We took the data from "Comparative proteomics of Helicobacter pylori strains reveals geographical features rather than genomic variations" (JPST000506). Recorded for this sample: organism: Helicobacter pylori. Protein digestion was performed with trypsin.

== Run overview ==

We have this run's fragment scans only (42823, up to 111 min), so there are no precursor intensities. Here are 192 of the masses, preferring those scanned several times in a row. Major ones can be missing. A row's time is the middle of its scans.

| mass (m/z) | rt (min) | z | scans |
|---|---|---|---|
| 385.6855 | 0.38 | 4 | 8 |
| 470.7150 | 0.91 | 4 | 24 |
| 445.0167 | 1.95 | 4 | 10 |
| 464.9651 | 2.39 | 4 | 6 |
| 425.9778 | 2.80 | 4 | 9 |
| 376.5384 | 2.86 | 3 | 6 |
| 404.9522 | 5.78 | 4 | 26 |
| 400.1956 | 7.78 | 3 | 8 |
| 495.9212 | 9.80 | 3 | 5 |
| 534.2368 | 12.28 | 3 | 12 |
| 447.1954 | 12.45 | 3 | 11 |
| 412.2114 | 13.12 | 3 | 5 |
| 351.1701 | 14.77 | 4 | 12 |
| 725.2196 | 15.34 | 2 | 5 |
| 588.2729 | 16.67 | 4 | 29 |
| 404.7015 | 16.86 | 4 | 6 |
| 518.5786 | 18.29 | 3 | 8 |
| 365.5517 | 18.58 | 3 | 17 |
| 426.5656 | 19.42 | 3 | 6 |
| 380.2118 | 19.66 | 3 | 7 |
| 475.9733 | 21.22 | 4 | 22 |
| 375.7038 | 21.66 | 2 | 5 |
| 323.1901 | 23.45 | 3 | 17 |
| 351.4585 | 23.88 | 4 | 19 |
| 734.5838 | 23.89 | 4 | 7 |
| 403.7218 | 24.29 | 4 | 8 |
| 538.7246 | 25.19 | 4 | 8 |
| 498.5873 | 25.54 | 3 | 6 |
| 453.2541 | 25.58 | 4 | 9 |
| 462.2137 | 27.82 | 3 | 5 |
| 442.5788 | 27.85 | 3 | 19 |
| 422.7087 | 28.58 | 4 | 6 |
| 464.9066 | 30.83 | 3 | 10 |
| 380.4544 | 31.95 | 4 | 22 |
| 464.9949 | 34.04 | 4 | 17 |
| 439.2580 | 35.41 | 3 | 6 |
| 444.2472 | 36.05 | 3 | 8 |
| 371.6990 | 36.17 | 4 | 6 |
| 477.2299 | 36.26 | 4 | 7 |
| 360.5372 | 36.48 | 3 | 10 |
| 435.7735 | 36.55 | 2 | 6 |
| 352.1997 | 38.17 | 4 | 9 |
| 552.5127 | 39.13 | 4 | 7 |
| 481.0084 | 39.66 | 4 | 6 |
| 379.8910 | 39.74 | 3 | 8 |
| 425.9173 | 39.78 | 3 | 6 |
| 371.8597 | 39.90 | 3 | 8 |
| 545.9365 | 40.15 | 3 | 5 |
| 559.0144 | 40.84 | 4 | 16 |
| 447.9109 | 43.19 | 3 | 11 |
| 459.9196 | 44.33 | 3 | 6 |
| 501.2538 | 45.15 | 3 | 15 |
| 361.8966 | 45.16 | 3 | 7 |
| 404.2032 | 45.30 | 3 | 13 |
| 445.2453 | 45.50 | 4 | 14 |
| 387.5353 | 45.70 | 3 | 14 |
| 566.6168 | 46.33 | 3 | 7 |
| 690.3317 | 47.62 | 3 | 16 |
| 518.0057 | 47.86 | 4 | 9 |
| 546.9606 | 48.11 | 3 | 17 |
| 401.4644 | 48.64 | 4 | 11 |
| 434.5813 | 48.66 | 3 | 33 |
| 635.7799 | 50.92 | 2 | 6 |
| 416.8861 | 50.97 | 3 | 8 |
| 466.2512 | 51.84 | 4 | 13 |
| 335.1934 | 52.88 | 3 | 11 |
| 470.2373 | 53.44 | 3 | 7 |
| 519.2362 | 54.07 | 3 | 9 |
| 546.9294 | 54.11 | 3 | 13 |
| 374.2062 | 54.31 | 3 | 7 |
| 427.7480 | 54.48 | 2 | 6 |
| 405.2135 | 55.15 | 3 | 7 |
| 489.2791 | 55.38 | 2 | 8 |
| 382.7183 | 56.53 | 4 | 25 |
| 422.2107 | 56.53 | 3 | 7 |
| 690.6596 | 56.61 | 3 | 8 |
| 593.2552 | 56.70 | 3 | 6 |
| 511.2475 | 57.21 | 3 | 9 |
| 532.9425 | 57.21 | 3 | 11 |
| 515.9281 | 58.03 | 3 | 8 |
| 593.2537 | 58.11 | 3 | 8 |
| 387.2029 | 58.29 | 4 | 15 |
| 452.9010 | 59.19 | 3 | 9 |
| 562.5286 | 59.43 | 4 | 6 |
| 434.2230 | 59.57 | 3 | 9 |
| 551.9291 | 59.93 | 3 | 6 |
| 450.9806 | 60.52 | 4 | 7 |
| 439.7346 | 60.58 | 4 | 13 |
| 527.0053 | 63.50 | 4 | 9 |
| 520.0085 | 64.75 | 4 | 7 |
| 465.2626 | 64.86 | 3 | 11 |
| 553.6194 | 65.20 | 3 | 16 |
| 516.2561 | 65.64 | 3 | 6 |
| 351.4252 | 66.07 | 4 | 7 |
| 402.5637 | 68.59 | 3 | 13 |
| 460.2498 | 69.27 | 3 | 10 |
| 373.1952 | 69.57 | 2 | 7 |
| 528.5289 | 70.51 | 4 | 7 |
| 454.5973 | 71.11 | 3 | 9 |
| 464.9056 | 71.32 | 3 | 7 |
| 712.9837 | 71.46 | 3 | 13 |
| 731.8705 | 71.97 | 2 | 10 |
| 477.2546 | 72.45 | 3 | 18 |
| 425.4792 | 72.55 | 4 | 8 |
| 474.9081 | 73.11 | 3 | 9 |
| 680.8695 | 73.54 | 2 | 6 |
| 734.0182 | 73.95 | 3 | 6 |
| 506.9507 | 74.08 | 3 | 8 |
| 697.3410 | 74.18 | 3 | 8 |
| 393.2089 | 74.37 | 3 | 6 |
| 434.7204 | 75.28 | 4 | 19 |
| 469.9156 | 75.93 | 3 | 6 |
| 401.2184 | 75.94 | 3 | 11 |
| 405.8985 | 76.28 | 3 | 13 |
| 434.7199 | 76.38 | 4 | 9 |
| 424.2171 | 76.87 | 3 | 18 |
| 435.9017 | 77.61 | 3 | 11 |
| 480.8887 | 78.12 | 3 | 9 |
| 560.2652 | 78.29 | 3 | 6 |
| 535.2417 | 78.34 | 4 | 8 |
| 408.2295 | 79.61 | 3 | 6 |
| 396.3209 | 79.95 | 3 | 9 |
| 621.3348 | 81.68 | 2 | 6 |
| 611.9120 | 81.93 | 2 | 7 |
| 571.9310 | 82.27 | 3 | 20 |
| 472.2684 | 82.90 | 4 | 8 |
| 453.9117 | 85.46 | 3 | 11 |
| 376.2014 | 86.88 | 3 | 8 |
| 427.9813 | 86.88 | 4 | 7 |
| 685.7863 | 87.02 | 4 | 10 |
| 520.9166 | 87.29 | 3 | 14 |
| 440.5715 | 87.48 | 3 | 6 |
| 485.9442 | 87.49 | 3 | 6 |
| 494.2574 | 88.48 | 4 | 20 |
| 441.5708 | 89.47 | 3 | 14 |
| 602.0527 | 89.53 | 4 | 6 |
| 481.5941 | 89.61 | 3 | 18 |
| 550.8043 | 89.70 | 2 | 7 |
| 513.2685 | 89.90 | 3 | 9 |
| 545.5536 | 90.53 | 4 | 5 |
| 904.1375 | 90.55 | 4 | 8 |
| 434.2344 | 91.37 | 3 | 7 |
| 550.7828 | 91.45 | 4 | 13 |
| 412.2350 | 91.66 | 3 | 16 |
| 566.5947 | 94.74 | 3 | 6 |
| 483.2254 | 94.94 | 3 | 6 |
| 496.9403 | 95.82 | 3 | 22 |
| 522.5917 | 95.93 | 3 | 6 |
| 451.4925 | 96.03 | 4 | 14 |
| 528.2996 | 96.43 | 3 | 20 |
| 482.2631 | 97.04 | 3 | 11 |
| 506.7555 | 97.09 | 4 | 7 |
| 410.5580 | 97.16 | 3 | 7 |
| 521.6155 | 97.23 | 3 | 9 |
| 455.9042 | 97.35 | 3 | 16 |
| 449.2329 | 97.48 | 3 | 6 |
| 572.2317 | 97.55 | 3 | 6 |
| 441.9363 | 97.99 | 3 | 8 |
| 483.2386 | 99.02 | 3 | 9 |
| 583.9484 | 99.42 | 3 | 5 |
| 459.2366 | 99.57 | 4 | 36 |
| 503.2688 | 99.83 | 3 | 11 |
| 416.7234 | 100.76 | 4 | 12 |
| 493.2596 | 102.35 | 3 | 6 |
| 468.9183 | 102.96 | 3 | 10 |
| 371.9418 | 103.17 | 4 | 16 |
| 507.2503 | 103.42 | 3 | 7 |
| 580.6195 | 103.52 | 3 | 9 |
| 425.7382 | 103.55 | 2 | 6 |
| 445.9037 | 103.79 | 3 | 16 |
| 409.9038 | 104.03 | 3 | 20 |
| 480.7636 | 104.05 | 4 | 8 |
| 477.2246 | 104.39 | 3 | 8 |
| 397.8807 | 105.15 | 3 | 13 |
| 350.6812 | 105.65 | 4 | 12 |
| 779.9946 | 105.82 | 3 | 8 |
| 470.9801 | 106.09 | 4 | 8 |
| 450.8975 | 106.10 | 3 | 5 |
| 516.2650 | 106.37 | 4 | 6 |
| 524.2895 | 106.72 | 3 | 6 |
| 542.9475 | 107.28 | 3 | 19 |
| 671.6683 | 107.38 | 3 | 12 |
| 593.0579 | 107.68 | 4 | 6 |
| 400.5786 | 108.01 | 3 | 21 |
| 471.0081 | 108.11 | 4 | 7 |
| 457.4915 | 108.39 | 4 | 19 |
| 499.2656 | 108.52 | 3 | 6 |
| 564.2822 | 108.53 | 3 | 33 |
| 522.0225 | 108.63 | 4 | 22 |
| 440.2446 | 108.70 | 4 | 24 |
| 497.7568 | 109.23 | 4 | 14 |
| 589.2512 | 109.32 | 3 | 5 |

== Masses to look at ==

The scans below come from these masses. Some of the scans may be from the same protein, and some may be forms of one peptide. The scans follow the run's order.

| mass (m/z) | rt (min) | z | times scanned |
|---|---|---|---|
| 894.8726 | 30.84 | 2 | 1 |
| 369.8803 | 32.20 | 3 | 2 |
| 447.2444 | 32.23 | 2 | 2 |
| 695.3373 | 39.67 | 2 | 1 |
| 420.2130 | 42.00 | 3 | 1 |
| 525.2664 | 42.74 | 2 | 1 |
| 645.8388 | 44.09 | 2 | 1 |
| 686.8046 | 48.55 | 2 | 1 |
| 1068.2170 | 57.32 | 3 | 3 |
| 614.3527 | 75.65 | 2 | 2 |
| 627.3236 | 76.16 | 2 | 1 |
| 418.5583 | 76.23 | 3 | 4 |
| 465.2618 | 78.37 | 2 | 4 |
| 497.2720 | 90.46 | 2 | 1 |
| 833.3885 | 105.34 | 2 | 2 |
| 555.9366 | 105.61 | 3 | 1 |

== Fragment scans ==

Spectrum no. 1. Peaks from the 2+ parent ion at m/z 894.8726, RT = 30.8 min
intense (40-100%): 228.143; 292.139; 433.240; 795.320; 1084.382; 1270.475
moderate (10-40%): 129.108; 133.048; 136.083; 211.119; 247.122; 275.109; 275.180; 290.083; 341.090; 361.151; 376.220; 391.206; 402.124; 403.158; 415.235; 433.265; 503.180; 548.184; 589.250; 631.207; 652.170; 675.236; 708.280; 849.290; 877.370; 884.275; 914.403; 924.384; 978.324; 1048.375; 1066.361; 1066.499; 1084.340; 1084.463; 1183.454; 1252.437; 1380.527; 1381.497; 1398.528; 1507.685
Sequence: VQYQSVC(cam)ESC(cam)DGTGAK, probability 0.90
Fragment ions: 376.220: y4, 433.240: y5, 708.280: y7, 795.320: y8, 924.384: y9, 1084.382: y10, 1183.454: y11, 1270.475: y12, 1398.528: y13, 415.235: y5-H2O, 1380.527: y13-H2O, 589.250: b5-NH3

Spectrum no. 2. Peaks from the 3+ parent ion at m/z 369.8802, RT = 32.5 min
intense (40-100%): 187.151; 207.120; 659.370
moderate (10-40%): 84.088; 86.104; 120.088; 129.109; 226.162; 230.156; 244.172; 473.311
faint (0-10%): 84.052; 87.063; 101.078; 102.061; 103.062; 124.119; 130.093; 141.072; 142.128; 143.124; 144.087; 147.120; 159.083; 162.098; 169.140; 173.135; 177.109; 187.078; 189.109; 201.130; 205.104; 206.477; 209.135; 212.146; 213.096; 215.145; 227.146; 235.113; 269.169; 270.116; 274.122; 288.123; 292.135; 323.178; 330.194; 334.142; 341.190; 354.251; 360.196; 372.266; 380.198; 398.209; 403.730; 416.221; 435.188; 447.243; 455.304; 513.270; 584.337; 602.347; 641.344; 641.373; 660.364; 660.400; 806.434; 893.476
Sequence: TISFGETKPK, probability 0.99
Fragment ions: 372.266: y3, 473.311: y4, 602.347: y5, 659.370: y6, 330.194: y6²⁺, 806.434: y7, 403.730: y7²⁺, 893.476: y8, 447.243: y8²⁺, 354.251: y3-H2O, 455.304: y4-H2O, 584.337: y5-H2O, 641.373: y6-H2O

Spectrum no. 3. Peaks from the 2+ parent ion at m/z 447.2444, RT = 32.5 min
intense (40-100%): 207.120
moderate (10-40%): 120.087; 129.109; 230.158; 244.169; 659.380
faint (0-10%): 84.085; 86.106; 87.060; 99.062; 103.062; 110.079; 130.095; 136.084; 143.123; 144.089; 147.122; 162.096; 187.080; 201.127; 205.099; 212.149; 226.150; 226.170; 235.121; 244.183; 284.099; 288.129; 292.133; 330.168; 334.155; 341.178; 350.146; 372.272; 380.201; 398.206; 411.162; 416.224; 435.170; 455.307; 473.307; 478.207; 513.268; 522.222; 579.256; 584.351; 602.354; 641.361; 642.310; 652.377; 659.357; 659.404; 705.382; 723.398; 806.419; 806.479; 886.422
Compared with scan 2, this peptide measures about 214.14 Da lighter. The peaks in common include scan 2's y4, y5 and y6.
Sequence: SFGETKPK, probability 0.98
Fragment ions: 244.169: y2, 473.307: y4, 602.354: y5, 659.380: y6, 292.133: b3, 522.222: b5, 455.307: y4-H2O, 584.351: y5-H2O, 641.361: y6-H2O

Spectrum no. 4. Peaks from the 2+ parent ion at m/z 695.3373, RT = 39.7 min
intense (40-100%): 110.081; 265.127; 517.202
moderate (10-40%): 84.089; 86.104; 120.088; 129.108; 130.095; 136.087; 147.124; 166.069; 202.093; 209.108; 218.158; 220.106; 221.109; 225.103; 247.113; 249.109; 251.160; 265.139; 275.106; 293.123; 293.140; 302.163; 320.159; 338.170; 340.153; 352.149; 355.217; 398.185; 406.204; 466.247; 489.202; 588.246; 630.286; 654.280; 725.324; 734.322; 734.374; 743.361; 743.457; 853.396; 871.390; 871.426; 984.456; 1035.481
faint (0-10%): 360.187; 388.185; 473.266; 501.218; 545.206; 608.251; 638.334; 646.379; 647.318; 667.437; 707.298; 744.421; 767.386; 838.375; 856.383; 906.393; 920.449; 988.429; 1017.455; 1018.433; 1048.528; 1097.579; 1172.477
Sequence: EYIIHSYEHAK, probability 0.90
Fragment ions: 647.318: y5, 871.390: y7, 1097.579: y9, 406.204: b3, 743.361: b6, 1035.481: b8, 466.247: y4-H2O, 630.286: y5-NH3, 853.396: y7-H2O, 275.106: b2-H2O, 388.185: b3-H2O, 638.334: b5-H2O, 1017.455: b8-H2O

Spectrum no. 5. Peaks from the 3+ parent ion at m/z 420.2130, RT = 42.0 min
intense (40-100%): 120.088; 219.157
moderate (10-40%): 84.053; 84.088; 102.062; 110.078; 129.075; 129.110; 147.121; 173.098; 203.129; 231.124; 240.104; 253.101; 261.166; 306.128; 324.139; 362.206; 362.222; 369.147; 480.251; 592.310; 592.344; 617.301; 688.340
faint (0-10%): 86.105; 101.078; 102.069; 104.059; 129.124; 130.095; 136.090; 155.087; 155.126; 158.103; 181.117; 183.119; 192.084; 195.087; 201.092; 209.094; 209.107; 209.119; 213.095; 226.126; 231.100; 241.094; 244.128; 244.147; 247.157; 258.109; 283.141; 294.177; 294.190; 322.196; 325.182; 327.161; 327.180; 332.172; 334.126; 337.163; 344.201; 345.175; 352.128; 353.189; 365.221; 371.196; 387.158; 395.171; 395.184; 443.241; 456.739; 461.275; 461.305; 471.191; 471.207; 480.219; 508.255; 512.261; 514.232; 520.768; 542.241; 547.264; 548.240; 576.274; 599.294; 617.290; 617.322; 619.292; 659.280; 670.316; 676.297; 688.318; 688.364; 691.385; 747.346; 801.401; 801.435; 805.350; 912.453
Sequence: AEEQIAHDAFK, probability 0.90
Fragment ions: 294.177: y2, 365.221: y3, 480.251: y4, 617.301: y5, 688.340: y6, 801.435: y7, 599.294: y5-H2O, 912.453: y8-NH3, 456.739: y8-NH3²⁺, 520.768: y9-H2O²⁺, 548.240: b10-NH3²⁺
Another precursor seems to contribute: FVMVTNK (2+, m/z 419.73): 362.206: y3, 461.275: y4, 592.310: y5, 691.385: y6

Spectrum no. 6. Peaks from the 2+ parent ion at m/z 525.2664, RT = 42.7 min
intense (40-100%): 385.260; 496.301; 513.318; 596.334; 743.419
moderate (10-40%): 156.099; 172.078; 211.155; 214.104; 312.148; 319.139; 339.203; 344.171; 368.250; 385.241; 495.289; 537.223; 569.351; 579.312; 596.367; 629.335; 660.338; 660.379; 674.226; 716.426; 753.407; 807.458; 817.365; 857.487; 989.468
Sequence: AGNFM(ox)QPLR, probability 0.90
Fragment ions: 385.260: y3, 513.318: y4, 660.338: y5, 537.223: b5, 743.419: y6-CH4SO, 319.139: internal-GNF, 339.203: internal-QPL

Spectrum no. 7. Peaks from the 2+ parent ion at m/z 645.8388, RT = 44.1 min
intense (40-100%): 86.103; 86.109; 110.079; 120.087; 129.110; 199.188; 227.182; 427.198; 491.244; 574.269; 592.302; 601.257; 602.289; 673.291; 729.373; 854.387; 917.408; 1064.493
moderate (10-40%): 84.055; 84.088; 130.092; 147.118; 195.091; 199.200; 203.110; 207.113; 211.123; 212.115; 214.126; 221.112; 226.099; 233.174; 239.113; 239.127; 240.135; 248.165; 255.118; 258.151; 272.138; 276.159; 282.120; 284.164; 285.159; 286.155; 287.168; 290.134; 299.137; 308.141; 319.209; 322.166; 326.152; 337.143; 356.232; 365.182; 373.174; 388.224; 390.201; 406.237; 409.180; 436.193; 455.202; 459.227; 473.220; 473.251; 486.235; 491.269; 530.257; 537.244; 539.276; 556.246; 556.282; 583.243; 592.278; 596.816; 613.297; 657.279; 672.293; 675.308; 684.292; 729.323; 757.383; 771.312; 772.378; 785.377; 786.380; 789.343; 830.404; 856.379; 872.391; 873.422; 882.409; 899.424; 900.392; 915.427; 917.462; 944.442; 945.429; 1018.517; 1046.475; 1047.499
Sequence: ILFSTHTTNEK, probability 0.90
Fragment ions: 276.159: y2, 390.201: y3, 491.244: y4, 592.302: y5, 365.182: y6²⁺, 830.404: y7, 459.227: y8²⁺, 1064.493: y9, 258.151: y2-H2O, 373.174: y3-NH3, 899.424: y8-H2O, 900.392: y8-NH3, 1046.475: y9-H2O, 1047.499: y9-NH3, 356.232: b3-H2O

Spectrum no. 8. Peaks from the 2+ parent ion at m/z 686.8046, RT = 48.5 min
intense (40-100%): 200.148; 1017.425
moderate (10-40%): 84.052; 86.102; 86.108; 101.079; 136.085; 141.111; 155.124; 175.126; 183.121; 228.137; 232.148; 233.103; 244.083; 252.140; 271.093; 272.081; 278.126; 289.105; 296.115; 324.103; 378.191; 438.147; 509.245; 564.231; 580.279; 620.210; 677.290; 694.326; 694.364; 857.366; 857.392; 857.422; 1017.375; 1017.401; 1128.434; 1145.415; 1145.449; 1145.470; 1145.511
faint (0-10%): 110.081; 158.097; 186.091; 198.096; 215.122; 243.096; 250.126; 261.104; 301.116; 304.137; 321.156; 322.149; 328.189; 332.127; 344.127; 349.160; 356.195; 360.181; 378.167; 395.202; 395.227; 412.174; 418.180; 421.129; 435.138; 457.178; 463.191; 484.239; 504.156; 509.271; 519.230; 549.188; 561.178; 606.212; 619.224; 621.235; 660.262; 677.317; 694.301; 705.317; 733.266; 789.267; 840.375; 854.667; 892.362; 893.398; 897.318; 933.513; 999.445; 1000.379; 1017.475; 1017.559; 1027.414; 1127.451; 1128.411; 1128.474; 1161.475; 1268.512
Sequence: NIQC(cam)YNANYGR, probability 0.99
Fragment ions: 395.202: y3, 509.245: y4, 580.279: y5, 694.326: y6, 857.392: y7, 1017.425: y8, 1145.470: y9, 228.137: b2, 356.195: b3, 677.290: y6-NH3, 840.375: y7-NH3, 1000.379: y8-NH3, 1128.434: y9-NH3

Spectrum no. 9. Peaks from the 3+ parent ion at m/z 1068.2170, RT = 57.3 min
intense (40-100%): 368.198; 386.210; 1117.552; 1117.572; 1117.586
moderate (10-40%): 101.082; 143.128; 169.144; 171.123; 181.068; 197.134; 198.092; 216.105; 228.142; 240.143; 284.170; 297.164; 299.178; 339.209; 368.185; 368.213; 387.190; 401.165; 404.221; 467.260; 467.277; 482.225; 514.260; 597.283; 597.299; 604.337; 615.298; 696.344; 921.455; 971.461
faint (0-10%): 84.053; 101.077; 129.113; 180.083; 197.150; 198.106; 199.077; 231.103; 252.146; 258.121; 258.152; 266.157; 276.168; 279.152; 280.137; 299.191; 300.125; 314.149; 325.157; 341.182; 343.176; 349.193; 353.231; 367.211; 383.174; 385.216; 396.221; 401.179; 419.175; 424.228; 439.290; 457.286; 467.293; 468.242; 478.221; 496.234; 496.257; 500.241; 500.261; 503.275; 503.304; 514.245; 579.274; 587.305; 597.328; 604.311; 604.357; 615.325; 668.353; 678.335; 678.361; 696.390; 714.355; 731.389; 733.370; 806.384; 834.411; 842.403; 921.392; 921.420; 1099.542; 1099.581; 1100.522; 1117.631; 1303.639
Sequence: HNM(ox)DKETVAGDVSAKTVQSAPVSTETVQEK, probability 0.60; something unlisted, probability 0.40
Fragment ions: 404.221: y3, 503.275: y4, 252.146: y4²⁺, 604.337: y5, 733.370: y6, 834.411: y7, 921.455: y8, 1117.572: y10, 386.210: y3-H2O, 387.190: y3-NH3, 587.305: y5-NH3, 1099.581: y10-H2O

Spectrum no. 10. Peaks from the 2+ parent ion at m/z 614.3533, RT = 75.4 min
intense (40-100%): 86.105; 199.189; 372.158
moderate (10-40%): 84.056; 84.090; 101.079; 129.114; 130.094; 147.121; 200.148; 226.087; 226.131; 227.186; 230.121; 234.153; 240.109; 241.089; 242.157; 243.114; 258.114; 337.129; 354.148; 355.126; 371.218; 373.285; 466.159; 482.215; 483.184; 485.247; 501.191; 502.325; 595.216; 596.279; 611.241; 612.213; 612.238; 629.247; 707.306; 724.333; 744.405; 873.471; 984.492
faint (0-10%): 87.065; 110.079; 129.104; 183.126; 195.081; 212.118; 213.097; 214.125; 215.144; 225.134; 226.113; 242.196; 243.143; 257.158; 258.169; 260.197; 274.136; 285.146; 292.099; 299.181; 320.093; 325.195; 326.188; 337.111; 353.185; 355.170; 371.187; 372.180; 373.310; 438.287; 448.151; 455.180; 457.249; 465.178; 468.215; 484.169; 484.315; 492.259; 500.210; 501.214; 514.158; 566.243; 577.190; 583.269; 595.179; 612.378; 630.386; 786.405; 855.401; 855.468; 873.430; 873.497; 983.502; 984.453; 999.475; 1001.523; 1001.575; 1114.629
Sequence: ILQENQEIIK, probability 0.90
Fragment ions: 260.197: y2, 373.285: y3, 502.325: y4, 630.386: y5, 873.471: y7, 1001.523: y8, 1114.629: y9, 129.104: y1-H2O, 484.315: y4-H2O, 612.378: y5-H2O, 855.468: y7-H2O, 983.502: y8-H2O, 984.492: y8-NH3, 492.259: y8-H2O²⁺

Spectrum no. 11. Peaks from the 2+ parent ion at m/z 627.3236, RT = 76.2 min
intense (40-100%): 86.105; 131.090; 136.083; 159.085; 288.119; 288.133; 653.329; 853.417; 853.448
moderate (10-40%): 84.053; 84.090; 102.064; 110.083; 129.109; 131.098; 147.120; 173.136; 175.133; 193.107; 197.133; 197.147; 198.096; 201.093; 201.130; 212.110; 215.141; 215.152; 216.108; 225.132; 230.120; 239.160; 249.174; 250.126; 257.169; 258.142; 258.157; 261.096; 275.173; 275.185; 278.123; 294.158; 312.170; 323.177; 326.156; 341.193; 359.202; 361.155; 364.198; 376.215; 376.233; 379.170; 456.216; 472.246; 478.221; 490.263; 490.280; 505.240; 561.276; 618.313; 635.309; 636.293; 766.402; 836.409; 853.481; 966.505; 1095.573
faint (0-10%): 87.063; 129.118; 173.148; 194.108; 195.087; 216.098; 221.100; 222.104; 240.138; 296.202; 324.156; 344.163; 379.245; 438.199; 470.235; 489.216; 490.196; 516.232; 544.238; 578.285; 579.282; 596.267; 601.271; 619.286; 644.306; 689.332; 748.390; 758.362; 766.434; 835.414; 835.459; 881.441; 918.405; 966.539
Sequence: SAEISLYNTQK, probability 0.99
Fragment ions: 275.173: y2, 376.215: y3, 490.263: y4, 653.329: y5, 766.402: y6, 853.448: y7, 966.539: y8, 1095.573: y9, 288.119: b3, 258.142: y2-NH3, 472.246: y4-H2O, 635.309: y5-H2O, 636.293: y5-NH3, 748.390: y6-H2O, 836.409: y7-NH3, 618.313: precursor-H2O²⁺

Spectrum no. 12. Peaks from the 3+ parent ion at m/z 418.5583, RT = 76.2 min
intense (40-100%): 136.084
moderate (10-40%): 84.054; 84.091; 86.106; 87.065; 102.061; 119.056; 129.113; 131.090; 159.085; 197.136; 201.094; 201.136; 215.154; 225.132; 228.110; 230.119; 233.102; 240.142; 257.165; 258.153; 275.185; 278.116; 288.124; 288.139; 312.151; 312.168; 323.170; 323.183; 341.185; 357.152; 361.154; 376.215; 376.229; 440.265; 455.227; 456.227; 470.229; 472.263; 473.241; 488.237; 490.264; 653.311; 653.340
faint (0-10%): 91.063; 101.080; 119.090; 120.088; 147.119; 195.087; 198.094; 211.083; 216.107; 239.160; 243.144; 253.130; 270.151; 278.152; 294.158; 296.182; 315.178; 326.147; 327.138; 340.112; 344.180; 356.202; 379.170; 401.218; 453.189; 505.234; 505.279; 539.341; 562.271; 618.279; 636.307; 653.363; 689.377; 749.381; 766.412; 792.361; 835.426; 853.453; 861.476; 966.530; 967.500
Same neutral mass as scan 11, in a different charge state and at about the same time. Recurring here: that scan's b3, y4, y6, y7 and y8.
Sequence: SAEISLYNTQK, probability 0.98
Fragment ions: 490.264: y4, 766.412: y6, 853.453: y7, 966.530: y8, 288.124: b3, 488.237: b5, 473.241: y4-NH3, 636.307: y5-NH3, 749.381: y6-NH3, 470.229: b5-H2O

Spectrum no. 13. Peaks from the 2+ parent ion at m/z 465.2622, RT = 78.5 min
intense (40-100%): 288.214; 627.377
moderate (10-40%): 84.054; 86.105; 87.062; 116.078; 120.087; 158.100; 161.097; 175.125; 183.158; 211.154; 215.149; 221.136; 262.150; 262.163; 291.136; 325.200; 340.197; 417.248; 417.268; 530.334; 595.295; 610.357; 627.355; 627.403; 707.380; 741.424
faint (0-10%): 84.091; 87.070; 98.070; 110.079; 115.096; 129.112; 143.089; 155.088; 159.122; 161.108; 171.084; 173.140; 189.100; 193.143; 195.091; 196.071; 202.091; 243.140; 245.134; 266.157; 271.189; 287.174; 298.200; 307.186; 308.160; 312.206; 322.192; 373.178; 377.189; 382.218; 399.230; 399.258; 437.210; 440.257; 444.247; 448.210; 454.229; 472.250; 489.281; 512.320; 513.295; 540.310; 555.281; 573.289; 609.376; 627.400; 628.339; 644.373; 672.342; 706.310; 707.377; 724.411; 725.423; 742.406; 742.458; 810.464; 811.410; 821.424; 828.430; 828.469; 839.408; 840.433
Sequence: TSNPLELR, probability 0.99
Fragment ions: 417.248: y3, 530.334: y4, 627.377: y5, 741.424: y6, 828.469: y7, 399.230: y3-H2O, 512.320: y4-H2O, 513.295: y4-NH3, 609.376: y5-H2O, 610.357: y5-NH3, 724.411: y6-NH3, 810.464: y7-H2O, 454.229: internal-NPLE

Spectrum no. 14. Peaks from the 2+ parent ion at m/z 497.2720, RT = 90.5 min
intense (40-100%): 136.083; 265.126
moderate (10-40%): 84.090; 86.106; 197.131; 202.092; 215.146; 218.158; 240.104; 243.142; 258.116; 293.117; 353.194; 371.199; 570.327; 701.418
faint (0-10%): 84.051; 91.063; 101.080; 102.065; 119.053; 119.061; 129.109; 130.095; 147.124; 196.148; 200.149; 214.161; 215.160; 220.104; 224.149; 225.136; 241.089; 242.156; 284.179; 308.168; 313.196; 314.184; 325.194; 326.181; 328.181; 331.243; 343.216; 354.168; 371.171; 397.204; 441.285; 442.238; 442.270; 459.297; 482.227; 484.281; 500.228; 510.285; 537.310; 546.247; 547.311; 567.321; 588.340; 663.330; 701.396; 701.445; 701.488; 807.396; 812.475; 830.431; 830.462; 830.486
Sequence: YELEQIAK, probability 0.90
Fragment ions: 331.243: y3, 459.297: y4, 588.340: y5, 701.418: y6, 830.462: y7, 293.117: b2, 441.285: y4-H2O, 442.270: y4-NH3, 570.327: y5-H2O

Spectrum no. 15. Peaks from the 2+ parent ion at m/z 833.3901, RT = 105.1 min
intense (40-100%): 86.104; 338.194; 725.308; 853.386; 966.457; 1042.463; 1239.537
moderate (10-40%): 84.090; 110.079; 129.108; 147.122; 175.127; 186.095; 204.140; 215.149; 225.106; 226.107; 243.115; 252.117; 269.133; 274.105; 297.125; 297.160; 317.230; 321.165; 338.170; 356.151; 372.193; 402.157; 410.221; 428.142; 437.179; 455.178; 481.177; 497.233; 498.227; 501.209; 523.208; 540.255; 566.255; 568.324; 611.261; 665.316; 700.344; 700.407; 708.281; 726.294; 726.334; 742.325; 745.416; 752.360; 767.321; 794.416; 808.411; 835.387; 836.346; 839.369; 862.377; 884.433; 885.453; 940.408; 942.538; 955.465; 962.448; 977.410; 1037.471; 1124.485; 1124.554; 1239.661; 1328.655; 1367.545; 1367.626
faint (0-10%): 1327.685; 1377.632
Sequence: IANGADSALQNASDYR, probability 0.90
Fragment ions: 725.308: y6, 853.386: y7, 966.457: y8, 1124.554: y10, 1239.537: y11, 1367.626: y13, 523.208: y4-NH3, 708.281: y6-NH3, 836.346: y7-NH3

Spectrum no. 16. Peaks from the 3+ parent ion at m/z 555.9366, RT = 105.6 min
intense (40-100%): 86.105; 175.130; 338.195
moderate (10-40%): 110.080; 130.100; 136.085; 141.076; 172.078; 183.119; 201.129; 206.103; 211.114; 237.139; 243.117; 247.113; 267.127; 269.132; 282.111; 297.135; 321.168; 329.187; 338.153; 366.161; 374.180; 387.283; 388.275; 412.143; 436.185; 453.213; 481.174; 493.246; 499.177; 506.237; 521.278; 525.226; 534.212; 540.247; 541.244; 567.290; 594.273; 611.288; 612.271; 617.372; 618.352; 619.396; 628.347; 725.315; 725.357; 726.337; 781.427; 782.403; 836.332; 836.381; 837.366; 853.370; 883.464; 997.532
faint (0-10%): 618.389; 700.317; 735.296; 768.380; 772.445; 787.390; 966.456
The same neutral mass as scan 15, in a different charge state. Shared peaks include scan 15's y6, y7 and y8.
Sequence: IANGADSALQNASDYR, probability 0.90
Fragment ions: 453.213: y3, 540.247: y4, 611.288: y5, 725.315: y6, 853.370: y7, 966.456: y8, 700.317: b8, 436.185: y3-NH3, 297.135: y5-H2O²⁺, 836.332: y7-NH3, 525.226: b6-NH3, 612.271: b7-NH3

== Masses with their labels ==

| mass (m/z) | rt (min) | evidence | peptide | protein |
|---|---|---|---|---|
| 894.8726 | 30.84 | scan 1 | VQYQSVC(cam)ESC(cam)DGTGAK | dnaJ |
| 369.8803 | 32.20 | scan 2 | TISFGETKPK | Peptidoglycan-binding protein (A0A1Q9JC45) |
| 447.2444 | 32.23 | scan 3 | SFGETKPK | Peptidoglycan-binding protein (A0A1Q9JC45) |
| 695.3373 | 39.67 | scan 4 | EYIIHSYEHAK | rimM |
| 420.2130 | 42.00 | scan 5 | AEEQIAHDAFK | Lipopolysaccharide biosynthesis protein (A0A377RRI9) |
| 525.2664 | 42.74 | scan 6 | AGNFM(ox)QPLR | gltX |
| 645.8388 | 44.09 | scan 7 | ILFSTHTTNEK | hom |
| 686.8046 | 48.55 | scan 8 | NIQC(cam)YNANYGR | 3',5'-cyclic-nucleotide phosphodiesterase (A0A518YFT3) |
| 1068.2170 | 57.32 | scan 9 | HNM(ox)DKETVAGDVSAKTVQSAPVSTETVQEK (uncertain) | Peptidoglycan-binding protein (A0A1Q9JC45), if the peptide is right |
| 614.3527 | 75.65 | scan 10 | ILQENQEIIK | hom |
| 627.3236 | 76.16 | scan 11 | SAEISLYNTQK | jhp_0969 (or a close relative) |
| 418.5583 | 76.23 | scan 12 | SAEISLYNTQK | jhp_0969 (or a close relative) |
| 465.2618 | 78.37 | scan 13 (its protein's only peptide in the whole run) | TSNPLELR | Poly E-rich protein (A0AAE7P663) (rests on one peptide) |
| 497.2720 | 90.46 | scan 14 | YELEQIAK | hom |
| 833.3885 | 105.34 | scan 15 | IANGADSALQNASDYR | jhp_0969 |
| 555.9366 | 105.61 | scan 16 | IANGADSALQNASDYR | jhp_0969 |

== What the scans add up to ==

- Scans 2 and 3: 2 peptides of Peptidoglycan-binding protein (BIZ48_07135, A0A1Q9JC45). These scans cover residues 153-162 of its 183 residues. Scan 9 may belong here too.
- Scans 7, 10 and 14: 3 peptides of Homoserine dehydrogenase (hom, Q9ZL20). These scans cover residues 22-31, 111-118 and 385-395 of its 421 residues.
- Scans 11, 12, 15 and 16: 2 peptides of Uncharacterized MscS family protein jhp_0969 (jhp_0969, Q9ZKG7). These scans cover residues 55-65 and 515-530 of its 623 residues. 1 of the peptides could also come from a close relative.